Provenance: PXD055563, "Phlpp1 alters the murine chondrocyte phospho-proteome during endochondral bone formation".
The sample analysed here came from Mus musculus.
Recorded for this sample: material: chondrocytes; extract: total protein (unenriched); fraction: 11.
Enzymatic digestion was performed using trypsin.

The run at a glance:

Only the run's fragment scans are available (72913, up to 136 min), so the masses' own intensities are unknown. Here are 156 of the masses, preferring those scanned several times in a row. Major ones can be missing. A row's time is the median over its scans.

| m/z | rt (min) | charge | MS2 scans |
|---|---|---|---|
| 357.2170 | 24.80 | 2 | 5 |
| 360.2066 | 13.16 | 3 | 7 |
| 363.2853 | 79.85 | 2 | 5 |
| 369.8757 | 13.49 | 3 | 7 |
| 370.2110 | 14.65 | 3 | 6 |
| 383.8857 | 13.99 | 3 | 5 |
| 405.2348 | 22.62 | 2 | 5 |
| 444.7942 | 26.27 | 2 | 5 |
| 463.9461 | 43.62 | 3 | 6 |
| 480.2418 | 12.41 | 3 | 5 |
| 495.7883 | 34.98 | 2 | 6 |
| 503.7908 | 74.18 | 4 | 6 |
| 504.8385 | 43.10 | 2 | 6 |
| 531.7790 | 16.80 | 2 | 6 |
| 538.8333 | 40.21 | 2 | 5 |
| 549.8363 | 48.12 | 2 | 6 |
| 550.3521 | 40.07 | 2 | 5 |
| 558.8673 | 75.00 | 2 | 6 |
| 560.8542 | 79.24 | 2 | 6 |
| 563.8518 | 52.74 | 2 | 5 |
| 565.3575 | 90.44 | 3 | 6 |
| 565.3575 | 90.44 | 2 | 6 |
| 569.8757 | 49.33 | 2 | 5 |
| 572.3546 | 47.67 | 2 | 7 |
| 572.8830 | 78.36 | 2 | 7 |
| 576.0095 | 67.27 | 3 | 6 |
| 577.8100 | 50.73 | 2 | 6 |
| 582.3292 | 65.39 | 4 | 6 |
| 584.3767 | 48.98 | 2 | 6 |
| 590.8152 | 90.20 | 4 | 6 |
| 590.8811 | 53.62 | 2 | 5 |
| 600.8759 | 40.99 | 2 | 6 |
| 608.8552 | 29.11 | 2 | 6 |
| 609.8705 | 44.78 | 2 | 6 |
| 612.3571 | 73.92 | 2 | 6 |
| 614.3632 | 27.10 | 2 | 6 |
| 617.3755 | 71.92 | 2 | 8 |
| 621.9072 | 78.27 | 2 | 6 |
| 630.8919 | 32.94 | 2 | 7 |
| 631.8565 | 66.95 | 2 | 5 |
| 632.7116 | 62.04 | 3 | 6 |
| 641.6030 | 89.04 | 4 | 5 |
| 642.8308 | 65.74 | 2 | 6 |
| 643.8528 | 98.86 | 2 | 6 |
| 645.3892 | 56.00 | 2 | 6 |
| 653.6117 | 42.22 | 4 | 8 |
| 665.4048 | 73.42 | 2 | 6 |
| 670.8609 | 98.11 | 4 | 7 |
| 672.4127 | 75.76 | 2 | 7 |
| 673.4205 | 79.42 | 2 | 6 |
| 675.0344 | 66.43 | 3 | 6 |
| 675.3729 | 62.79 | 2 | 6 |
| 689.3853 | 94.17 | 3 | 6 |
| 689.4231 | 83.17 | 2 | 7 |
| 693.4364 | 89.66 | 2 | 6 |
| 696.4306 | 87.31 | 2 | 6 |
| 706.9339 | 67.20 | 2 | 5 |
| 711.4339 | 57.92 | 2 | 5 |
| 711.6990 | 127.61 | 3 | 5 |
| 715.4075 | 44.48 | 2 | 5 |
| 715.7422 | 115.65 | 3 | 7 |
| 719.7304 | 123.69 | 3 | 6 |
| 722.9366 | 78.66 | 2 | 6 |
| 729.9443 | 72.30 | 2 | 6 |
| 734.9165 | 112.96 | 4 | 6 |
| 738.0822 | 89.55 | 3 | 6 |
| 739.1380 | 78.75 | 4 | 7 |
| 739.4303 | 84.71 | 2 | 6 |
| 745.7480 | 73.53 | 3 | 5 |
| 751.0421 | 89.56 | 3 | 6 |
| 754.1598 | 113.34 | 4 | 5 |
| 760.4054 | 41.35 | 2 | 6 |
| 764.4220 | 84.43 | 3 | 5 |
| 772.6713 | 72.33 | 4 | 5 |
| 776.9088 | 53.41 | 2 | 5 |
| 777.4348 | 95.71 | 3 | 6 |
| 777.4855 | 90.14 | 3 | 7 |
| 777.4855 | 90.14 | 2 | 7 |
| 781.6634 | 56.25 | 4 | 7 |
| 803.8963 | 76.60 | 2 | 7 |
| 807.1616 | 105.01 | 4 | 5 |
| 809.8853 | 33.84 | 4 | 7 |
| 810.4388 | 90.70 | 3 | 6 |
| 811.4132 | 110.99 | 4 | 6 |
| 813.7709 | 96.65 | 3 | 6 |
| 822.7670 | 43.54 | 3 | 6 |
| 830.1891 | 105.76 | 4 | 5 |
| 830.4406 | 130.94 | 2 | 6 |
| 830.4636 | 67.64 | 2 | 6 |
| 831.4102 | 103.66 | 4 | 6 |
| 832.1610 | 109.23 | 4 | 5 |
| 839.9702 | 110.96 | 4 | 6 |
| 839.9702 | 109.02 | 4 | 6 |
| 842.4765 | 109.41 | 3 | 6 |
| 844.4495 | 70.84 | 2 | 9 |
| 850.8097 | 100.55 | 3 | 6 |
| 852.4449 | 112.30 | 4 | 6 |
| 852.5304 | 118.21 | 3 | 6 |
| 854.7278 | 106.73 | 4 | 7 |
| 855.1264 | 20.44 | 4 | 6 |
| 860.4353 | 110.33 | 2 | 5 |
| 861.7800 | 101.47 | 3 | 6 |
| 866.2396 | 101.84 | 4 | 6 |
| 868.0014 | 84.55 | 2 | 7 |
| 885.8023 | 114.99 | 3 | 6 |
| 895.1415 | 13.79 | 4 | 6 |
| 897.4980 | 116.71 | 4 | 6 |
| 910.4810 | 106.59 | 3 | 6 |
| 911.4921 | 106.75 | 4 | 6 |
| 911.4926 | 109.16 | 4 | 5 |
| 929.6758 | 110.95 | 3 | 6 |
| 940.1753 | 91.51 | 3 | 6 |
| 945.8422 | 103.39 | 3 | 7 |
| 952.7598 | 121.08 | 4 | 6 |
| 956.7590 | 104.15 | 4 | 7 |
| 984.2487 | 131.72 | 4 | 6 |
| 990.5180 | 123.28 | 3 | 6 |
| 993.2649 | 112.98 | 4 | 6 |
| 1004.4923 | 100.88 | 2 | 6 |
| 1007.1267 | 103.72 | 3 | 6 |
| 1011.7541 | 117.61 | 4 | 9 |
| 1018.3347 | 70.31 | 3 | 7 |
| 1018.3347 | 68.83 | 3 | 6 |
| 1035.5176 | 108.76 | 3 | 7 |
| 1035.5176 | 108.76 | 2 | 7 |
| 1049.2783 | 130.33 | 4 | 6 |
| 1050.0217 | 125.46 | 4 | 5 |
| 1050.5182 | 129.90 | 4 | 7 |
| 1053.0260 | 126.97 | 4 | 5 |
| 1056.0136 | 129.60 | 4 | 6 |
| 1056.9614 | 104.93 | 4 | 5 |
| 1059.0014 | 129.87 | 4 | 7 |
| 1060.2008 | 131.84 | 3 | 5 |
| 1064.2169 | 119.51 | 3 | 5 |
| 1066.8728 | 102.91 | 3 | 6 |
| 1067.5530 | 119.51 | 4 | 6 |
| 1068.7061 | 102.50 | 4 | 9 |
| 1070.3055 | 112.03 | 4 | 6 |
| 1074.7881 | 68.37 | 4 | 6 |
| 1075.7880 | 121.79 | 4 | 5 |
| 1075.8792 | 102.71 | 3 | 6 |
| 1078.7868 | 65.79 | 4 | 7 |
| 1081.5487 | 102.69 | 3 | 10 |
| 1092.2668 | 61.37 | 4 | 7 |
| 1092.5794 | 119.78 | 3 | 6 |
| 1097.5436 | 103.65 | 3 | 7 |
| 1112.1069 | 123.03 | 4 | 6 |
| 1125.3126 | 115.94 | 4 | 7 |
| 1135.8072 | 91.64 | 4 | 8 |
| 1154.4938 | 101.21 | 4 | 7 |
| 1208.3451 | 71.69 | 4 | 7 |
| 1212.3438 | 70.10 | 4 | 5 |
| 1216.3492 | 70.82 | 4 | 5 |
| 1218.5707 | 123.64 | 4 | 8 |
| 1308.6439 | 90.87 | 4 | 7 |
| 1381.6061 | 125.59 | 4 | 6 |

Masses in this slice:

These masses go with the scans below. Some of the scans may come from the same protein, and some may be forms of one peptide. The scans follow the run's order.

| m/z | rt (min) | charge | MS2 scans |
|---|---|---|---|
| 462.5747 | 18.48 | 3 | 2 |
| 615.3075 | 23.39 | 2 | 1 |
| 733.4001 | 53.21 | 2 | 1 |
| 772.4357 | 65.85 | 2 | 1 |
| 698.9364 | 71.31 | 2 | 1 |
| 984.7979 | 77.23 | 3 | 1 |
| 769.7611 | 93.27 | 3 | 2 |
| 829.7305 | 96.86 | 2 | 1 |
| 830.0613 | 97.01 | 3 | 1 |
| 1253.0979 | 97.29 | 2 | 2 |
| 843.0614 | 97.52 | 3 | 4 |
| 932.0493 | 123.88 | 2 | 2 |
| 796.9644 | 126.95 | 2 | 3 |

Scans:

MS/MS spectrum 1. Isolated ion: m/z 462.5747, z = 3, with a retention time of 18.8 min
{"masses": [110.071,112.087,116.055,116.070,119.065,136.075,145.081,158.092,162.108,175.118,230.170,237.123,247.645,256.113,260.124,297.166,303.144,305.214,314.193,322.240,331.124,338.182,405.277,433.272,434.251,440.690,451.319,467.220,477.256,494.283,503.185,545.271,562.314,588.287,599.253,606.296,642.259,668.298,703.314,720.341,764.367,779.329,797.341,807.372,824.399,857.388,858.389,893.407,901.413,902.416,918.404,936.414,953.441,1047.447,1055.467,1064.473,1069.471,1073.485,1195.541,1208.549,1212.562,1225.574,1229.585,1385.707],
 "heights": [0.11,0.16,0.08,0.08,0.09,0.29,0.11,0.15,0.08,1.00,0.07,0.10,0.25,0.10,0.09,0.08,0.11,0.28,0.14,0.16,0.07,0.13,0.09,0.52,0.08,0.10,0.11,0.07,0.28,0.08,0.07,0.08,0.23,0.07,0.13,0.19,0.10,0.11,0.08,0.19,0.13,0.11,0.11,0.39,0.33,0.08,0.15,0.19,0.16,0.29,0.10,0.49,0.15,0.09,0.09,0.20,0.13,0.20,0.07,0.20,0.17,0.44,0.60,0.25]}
Leading candidate: (tmtpro)-QESNEYRR [98%]
From: Vimentin (Vim, P20152)
Peak assignments: y1 175.118, y3 494.283, y3++ 247.645, y6 824.399, y7 953.441, b1 433.272, b2 562.314, b7++ 606.296, y1-NH3 158.092, y2-NH3 314.193, y3-NH3 477.256, y5-NH3 720.341, y6-NH3 807.372, y7-NH3 936.414, a1 405.277, precursor 1385.707, internal ESN 331.124, imm. R-NH3 112.087, imm. Y 136.075, tag ion 305.214

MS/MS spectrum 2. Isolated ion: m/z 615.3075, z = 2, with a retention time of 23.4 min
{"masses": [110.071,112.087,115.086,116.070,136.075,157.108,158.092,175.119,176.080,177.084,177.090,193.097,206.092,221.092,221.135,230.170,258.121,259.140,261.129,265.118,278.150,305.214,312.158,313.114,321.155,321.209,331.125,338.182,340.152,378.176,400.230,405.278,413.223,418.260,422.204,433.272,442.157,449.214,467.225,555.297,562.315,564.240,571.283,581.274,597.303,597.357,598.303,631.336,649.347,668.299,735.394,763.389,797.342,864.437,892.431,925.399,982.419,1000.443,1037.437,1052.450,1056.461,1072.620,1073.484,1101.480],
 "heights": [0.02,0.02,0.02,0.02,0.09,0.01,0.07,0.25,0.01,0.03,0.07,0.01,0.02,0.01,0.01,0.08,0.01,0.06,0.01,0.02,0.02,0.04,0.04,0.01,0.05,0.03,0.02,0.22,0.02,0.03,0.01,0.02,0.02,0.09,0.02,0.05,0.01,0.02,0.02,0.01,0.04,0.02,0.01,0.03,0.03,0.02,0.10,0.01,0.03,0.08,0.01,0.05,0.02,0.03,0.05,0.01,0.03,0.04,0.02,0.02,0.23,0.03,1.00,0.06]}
Against scan 1, the neutral mass is about 156.10 Da lighter. Recurring here: that scan's b1, b2 and y1. Moved by the same mass: scan 1's y3 to 338.182 (y2 here), y6 to 668.299 (y5 here), y7 to 797.342 (y6 here).
Leading candidate: (tmtpro)-QESNEYR [99%]
From: Vimentin (Vim, P20152)
Peak assignments: y1 175.119, y2 338.182, y3 467.225, y5 668.299, y6 797.342, b1 433.272, b2 562.315, b3 649.347, b4 763.389, b5 892.431, y1-H2O 157.108, y1-NH3 158.092, y2-NH3 321.155, y3-H2O 449.214, y4-NH3 564.240, b3-H2O 631.336, a1 405.278, a4 735.394, a5 864.437, internal ESN-H2O 313.114, internal ESN 331.125, imm. R-NH3 112.087, imm. Y 136.075, tag ion 305.214

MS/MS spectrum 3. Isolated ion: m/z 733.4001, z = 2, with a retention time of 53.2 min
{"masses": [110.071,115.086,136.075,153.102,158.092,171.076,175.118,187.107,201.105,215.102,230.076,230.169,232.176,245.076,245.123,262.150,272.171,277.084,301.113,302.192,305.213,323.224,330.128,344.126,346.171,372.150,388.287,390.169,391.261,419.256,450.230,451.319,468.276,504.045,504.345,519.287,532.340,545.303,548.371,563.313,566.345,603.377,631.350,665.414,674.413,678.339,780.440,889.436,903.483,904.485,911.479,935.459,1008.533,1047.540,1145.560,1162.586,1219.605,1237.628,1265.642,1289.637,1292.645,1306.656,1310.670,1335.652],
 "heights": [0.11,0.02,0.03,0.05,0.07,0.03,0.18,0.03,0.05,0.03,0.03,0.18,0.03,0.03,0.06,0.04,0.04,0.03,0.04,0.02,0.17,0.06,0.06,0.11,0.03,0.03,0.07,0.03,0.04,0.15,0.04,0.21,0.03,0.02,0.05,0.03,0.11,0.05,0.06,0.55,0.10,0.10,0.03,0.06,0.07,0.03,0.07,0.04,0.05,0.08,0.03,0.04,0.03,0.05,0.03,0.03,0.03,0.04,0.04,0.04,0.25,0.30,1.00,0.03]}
Leading candidate: (tmtpro)-NLAANDLSTSR [99%]
From: 5-cytosine rRNA methyltransferase NSUN4 (Nsun4, Q9CZ57)
Peak assignments: y1 175.118, y2 262.150, y4 450.230, y5 563.313, y6 678.339, y10 1047.540, b1 419.256, b2 532.340, b3 603.377, b4 674.413, b6 903.483, y1-NH3 158.092, y2-NH3 245.123, y3-NH3 346.171, y5-H2O 545.303, a1 391.261, a2 504.345, internal AND 301.113, internal AAND 372.150, tag ion 305.213

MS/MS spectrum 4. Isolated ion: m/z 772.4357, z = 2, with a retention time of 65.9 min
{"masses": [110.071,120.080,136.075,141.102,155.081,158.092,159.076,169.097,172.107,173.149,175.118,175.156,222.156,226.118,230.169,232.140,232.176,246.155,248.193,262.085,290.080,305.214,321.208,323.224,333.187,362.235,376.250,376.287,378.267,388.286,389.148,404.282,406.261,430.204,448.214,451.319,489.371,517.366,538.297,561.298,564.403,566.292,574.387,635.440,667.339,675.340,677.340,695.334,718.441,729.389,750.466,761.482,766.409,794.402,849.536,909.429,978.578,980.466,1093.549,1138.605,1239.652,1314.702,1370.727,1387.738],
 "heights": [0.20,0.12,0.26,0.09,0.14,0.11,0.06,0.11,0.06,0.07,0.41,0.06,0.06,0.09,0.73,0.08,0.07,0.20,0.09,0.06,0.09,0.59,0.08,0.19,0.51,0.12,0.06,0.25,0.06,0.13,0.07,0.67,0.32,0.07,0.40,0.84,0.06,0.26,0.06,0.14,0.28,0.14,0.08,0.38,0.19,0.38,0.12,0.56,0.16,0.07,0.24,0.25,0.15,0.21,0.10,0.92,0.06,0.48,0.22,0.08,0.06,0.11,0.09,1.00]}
Leading candidate: (tmtpro)-TC(cam)EVDALK(tmtpro) [99%]
From: Vimentin (Vim, P20152)
Peak assignments: y1 451.319, y2 564.403, y3 635.440, y4 750.466, y5 849.536, y6 978.578, y7 1138.605, b1 406.261, b2 566.292, b3 695.334, b4 794.402, b5 909.429, b6 980.466, b7 1093.549, y7-NH3++ 561.298, a1 378.267, a2 538.297, a3 667.339, a4 766.409, internal C(cam)EV 389.148, tag ion 305.214

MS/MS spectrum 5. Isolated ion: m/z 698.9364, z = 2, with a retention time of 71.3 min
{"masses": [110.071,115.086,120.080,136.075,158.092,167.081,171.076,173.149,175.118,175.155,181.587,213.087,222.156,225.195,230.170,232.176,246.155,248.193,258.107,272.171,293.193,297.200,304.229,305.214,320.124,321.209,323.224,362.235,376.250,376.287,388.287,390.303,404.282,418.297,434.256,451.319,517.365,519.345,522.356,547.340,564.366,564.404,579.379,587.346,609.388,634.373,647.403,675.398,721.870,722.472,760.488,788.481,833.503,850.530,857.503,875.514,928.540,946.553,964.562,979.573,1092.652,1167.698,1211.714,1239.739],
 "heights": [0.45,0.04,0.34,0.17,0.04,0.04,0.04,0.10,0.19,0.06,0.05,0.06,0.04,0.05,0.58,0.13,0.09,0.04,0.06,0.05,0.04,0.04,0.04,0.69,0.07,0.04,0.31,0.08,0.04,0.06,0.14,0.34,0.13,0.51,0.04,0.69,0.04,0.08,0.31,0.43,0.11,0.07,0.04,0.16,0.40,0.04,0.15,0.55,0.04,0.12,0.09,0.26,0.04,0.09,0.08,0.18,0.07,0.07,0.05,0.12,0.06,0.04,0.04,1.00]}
Leading candidate: (tmtpro)-LEQLSAK(tmtpro) [99%]
From: 5-cytosine rRNA methyltransferase NSUN4 (Nsun4, Q9CZ57)
Peak assignments: y1 451.319, y2 522.356, y3 609.388, y4 722.472, y5 850.530, y6 979.573, b1 418.297, b2 547.340, b3 675.398, b4 788.481, b5 875.514, b6 946.553, y5-NH3 833.503, b5-H2O 857.503, b6-H2O 928.540, a1 390.303, a2 519.345, a3 647.403, a4 760.488, internal EQ 258.107, tag ion 305.214

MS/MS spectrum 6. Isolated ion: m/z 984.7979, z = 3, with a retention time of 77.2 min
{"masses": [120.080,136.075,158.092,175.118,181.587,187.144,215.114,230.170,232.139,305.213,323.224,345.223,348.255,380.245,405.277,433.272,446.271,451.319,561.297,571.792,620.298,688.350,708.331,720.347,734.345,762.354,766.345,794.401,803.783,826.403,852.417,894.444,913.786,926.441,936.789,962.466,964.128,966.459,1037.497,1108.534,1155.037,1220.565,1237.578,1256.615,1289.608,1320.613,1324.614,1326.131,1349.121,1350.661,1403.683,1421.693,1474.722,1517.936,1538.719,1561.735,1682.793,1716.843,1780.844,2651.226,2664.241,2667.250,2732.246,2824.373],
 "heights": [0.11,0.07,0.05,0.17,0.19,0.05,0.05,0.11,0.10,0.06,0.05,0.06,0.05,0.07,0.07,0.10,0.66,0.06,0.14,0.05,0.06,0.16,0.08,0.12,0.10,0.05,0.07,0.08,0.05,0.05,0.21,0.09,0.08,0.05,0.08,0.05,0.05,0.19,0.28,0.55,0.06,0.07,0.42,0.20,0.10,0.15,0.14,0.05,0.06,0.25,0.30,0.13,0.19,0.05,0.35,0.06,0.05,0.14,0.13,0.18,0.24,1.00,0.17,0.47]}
Leading candidate: (tmtpro)-QM(ox)REM(ox)EENFALEAANYQDTIGR [99%]
From: Vimentin (Vim, P20152)
Peak assignments: y1 175.118, y2 232.139, y3 345.223, y4 446.271, y5 561.297, y7 852.417, y8 966.459, y9 1037.497, y10 1108.534, y11 1237.578, y12 1350.661, y13 1421.693, y15 1682.793, b1 433.272, b9++ 766.345, y1-NH3 158.092, y2-NH3 215.114, y13-H2O 1403.683, b8-CH4SO 1320.613, b10-CH4SO 1538.719, b12-CH4SO 1780.844, a1 405.277, imm. F 120.080, imm. Y 136.075, tag ion 305.213

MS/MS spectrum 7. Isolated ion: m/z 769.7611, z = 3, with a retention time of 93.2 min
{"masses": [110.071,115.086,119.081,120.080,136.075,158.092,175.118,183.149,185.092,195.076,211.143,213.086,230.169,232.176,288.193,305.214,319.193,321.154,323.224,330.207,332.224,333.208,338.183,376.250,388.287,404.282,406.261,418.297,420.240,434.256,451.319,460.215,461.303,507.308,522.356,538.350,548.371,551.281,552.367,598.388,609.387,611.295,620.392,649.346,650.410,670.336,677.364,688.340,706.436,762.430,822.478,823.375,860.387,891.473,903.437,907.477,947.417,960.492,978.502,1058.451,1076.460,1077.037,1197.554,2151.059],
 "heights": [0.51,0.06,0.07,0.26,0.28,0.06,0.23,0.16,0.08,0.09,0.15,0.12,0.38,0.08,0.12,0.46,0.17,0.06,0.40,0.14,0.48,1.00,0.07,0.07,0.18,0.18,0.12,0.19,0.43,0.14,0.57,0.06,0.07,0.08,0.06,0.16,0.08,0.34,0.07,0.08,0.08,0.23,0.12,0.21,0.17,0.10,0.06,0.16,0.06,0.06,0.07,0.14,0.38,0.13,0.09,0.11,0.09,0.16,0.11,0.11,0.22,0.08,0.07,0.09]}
Leading candidate: (tmtpro)-ETNLESLPLVDTH(ox)SK(tmtpro) [70%]
From: Vimentin (Vim, P20152), if the peptide is right
Peak assignments: y1 451.319, y2 538.350, y5 907.477, b1 434.256, b3 649.346, b4 762.430, b5 891.473, b6 978.502, b6-H2O 960.492, a1 406.261, a2 507.308, imm. H 110.071, tag ion 305.214

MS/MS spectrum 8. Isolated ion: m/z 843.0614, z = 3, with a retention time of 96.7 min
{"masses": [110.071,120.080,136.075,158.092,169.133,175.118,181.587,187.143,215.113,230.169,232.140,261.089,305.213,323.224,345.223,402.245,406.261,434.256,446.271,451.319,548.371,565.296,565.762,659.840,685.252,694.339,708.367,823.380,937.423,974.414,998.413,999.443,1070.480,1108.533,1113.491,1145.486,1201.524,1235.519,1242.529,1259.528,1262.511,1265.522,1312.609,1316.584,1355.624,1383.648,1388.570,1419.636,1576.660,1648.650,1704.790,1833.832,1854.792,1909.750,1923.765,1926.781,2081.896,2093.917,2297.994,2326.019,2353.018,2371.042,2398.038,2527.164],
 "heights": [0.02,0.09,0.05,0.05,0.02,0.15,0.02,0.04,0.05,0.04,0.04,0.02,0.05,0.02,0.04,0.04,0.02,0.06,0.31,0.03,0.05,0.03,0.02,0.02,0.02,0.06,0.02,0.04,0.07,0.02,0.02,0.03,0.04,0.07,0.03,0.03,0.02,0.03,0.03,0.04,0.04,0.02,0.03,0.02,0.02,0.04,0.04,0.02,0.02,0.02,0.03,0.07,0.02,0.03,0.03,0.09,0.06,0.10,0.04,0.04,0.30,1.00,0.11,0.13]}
Compared with scan 6, the neutral mass is about 425.21 Da lighter. Shared peaks include scan 6's y1, y2, y3, y4 and y10.
Leading candidate: (tmtpro)-EMEENFALEAANYQDTIGR plus a sodium ion in place of a proton (+21.982 Da), site not determined [90%]
From: Vimentin (Vim, P20152)
Peak assignments: y1 175.118, y2 232.140, y3 345.223, y4 446.271, y10 1108.533, y15 1704.790, y16 1833.832, y18 2093.917, b1 434.256, b2 565.296, b3 694.339, b4 823.380, b5 937.423, b9 1419.636, b15 2081.896, y1-NH3 158.092, y2-NH3 215.113, y11-NH3 1242.529, y12-NH3 1355.624, a1 406.261, precursor 2527.164, internal ME 261.089, imm. F 120.080, imm. Y 136.075, tag ion 305.213

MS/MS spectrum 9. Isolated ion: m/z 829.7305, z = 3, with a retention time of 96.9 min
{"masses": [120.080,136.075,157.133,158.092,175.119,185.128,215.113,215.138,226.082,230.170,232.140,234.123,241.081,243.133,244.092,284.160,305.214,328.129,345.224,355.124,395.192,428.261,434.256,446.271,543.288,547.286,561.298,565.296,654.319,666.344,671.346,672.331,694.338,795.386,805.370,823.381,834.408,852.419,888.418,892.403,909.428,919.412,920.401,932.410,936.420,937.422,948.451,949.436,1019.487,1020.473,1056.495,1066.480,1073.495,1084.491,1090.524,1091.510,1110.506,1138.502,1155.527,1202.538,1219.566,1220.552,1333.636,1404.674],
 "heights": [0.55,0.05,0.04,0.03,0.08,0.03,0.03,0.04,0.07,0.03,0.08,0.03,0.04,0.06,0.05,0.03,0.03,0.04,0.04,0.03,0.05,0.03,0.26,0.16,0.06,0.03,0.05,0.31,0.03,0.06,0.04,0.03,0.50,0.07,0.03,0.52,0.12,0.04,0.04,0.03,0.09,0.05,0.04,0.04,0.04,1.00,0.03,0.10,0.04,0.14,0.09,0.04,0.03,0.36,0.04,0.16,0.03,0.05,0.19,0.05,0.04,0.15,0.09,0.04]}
Leading candidate: not identified

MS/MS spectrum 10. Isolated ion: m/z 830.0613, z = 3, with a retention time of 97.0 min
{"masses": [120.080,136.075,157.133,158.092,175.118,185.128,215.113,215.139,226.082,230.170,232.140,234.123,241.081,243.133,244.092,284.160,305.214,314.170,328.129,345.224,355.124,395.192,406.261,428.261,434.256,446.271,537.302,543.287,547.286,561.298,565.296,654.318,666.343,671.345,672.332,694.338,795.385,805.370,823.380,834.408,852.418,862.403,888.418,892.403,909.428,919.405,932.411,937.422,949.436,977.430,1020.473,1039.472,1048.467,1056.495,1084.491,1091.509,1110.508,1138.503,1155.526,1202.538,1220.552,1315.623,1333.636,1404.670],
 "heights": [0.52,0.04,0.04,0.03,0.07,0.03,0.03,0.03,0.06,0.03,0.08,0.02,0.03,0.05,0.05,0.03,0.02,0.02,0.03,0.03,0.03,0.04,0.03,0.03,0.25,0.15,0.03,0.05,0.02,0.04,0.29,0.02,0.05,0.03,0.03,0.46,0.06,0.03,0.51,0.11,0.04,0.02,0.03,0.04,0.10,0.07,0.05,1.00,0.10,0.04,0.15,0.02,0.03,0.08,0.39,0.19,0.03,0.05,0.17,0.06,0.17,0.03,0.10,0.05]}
Compared with scan 8, the neutral mass is about 39.00 Da lighter. Shared peaks include scan 8's b2, b3, b4, b5, y1, y2, y3 and y4.
Leading candidate: (tmtpro)-EMEENFALEAAN(-nh3)YQDTIGR [75%]
From: Vimentin (Vim, P20152), if the peptide is right
Peak assignments: y1 175.118, y2 232.140, y3 345.224, y4 446.271, y5 561.298, y7 852.418, y8 949.436, y9 1020.473, y10 1091.509, y11 1220.552, y12 1333.636, y13 1404.670, b1 434.256, b2 565.296, b3 694.338, b4 823.380, b5 937.422, b6 1084.491, b7 1155.526, y1-NH3 158.092, y2-NH3 215.113, y4-H2O 428.261, y5-H2O 543.287, y6-H2O 671.345, y6-NH3 672.332, y7-H2O 834.408, y8-NH3 932.411, y11-H2O 1202.538, y12-H2O 1315.623, b2-H2O 547.286, b4-H2O 805.370, b5-H2O 919.405, b7-NH3 1138.503, a1 406.261, a2 537.302, a3 666.343, a4 795.385, a5 909.428, a6 1056.495, internal AL-CO 157.133, internal AL 185.128, internal TI 215.139, internal EN-H2O 226.082, internal LE 243.133, internal EN 244.092, internal ALE 314.170, imm. F 120.080, imm. Y 136.075, tag ion 305.214

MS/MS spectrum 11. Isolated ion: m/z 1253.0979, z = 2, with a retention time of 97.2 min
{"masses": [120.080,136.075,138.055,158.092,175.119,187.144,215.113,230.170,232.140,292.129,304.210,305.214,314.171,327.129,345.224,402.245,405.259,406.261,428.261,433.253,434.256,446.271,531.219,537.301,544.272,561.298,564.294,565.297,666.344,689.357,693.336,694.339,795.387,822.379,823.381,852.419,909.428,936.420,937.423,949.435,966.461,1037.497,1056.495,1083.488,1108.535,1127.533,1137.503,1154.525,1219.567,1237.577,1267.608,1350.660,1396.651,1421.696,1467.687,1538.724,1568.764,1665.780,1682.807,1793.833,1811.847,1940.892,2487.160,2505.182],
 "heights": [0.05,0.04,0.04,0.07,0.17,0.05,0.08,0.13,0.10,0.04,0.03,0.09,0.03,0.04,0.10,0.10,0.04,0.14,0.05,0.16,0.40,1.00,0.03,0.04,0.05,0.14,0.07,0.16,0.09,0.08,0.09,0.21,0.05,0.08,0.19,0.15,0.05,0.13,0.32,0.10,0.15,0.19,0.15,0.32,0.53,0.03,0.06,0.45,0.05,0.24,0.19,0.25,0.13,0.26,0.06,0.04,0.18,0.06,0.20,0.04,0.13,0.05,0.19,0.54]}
Relative to scan 8, this peptide measures about 21.98 Da lighter. The peaks in common include scan 8's b3, b4, b5, y1, y2, y3, y4 and y10. Moved by the same mass: scan 8's y15 to 1682.807, y16 to 1811.847.
Leading candidate: (tmtpro)-EMEENFALEAANYQDTIGR [99%]
From: Vimentin (Vim, P20152)
Peak assignments: y1 175.119, y2 232.140, y3 345.224, y4 446.271, y5 561.298, y6 689.357, y7 852.419, y8 966.461, y9 1037.497, y10 1108.535, y11 1237.577, y12 1350.660, y13 1421.696, y14 1568.764, y15 1682.807, y16 1811.847, y17 1940.892, b1 434.256, b2 565.297, b3 694.339, b4 823.381, b5 937.423, y1-NH3 158.092, y2-NH3 215.113, y4-H2O 428.261, y5-NH3 544.272, y8-NH3 949.435, y11-H2O 1219.567, y15-NH3 1665.780, y16-H2O 1793.833, a1 406.261, a2 537.301, a3 666.344, a4 795.387, a5 909.428, precursor 2505.182, internal YQ 292.129, internal ALE 314.171, imm. F 120.080, imm. Y 136.075, tag ion 305.214

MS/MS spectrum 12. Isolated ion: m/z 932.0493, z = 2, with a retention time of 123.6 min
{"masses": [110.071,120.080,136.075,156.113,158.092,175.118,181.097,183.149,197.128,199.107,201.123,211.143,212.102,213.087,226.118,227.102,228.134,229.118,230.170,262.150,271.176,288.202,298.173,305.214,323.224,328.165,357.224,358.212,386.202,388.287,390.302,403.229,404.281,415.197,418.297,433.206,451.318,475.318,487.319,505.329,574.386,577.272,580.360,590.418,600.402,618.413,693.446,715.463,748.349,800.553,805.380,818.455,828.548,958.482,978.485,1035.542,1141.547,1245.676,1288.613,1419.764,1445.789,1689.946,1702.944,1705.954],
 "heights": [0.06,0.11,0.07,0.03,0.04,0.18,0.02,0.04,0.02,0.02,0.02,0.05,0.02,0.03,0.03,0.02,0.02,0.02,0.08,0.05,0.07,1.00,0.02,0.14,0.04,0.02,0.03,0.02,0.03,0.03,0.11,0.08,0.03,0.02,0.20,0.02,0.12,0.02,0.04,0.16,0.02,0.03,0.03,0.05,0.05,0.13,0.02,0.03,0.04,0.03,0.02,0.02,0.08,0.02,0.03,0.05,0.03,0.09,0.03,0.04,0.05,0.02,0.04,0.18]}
Leading candidate: (tmtpro)-ISLPLPTFSSLN(deam)LR [99%]
From: Vimentin (Vim, P20152)
Peak assignments: y1 175.118, y2 288.202, y3 403.229, y9 1035.542, y11 1245.676, y13 1445.789, b1 418.297, b2 505.329, b3 618.413, b4 715.463, b5 828.548, y1-NH3 158.092, y2-NH3 271.176, y3-NH3 386.202, b2-H2O 487.319, b3-H2O 600.402, a1 390.302, a3 590.418, a5 800.553, internal PT-H2O 181.097, internal LP-CO 183.149, internal PT 199.107, internal SL 201.123, internal LP 211.143, internal LN(deam) 229.118, internal SLP 298.173, internal PTFS 433.206, imm. F 120.080, tag ion 305.214

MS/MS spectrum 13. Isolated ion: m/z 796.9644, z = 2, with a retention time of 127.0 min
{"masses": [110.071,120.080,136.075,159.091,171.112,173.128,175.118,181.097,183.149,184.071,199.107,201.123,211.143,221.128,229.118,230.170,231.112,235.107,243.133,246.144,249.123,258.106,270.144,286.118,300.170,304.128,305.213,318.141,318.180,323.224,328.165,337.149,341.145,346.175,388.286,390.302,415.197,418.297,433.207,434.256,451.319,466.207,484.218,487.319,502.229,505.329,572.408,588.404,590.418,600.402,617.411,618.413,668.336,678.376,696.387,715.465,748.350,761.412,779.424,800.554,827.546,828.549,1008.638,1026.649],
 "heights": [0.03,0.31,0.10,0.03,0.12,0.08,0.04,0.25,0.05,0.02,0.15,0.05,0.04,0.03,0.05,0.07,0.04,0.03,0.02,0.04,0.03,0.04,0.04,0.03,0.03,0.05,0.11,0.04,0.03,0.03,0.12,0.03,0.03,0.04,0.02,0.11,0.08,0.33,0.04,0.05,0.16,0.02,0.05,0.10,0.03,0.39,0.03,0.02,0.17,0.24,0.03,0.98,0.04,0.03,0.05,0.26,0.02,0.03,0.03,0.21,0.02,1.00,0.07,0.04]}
Against scan 12, the neutral mass is about 270.17 Da lighter. Shared peaks include that scan's b1, b2, b3, b4 and b5.
Leading candidate: (tmtpro)-ISLPLPTFSSLN [99%]
From: Vimentin (Vim, P20152)
Peak assignments: y2 246.144, b1 418.297, b2 505.329, b3 618.413, b4 715.465, b5 828.549, b7 1026.649, y2-NH3 229.118, y7-NH3 748.350, b2-H2O 487.319, b3-H2O 600.402, b7-H2O 1008.638, a1 390.302, a3 590.418, a5 800.554, internal PT-CO 171.112, internal SL-CO 173.128, internal PT-H2O 181.097, internal LP-CO 183.149, internal PT 199.107, internal SL 201.123, internal LP 211.143, internal TF-CO 221.128, internal TF-H2O 231.112, internal FS 235.107, internal TF 249.123, internal PTF-H2O 328.165, internal PTF 346.175, internal PTFS 433.207, imm. F 120.080, tag ion 305.213

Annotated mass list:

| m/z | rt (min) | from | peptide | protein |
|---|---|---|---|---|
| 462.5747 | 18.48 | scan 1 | (tmtpro)-QESNEYRR | Vim |
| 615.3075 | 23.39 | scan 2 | (tmtpro)-QESNEYR | Vim |
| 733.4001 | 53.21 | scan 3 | (tmtpro)-NLAANDLSTSR | Nsun4 |
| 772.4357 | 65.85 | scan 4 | (tmtpro)-TC(cam)EVDALK(tmtpro) | Vim |
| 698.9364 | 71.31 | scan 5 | (tmtpro)-LEQLSAK(tmtpro) | Nsun4 |
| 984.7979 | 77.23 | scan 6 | (tmtpro)-QM(ox)REM(ox)EENFALEAANYQDTIGR | Vim |
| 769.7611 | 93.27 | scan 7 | (tmtpro)-ETNLESLPLVDTH(ox)SK(tmtpro) (uncertain) | Vim, if the peptide is right |
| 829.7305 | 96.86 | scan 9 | not assigned | - |
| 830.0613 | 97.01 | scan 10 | (tmtpro)-EMEENFALEAAN(-nh3)YQDTIGR (uncertain) | Vim, if the peptide is right |
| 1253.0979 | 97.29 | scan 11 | (tmtpro)-EMEENFALEAANYQDTIGR | Vim |
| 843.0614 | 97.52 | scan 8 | (tmtpro)-EMEENFALEAANYQDTIGR with a sodium ion in place of a proton (+21.982 Da); the site is not settled | Vim |
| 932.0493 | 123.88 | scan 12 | (tmtpro)-ISLPLPTFSSLN(deam)LR | Vim |
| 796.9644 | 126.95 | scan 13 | (tmtpro)-ISLPLPTFSSLN | Vim |

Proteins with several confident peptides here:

- Scans 1, 2, 4, 6, 8, 11, 12 and 13: 7 peptides of Vimentin (Vim, P20152). These scans cover residues 314-321, 327-334, 343-364 and 411-424 of its 466 residues. Scans 7 and 10 may belong here too.
- Scans 3 and 5: 2 peptides of 5-cytosine rRNA methyltransferase NSUN4 (Nsun4, Q9CZ57). These scans cover residues 90-96 and 196-206 of its 381 residues.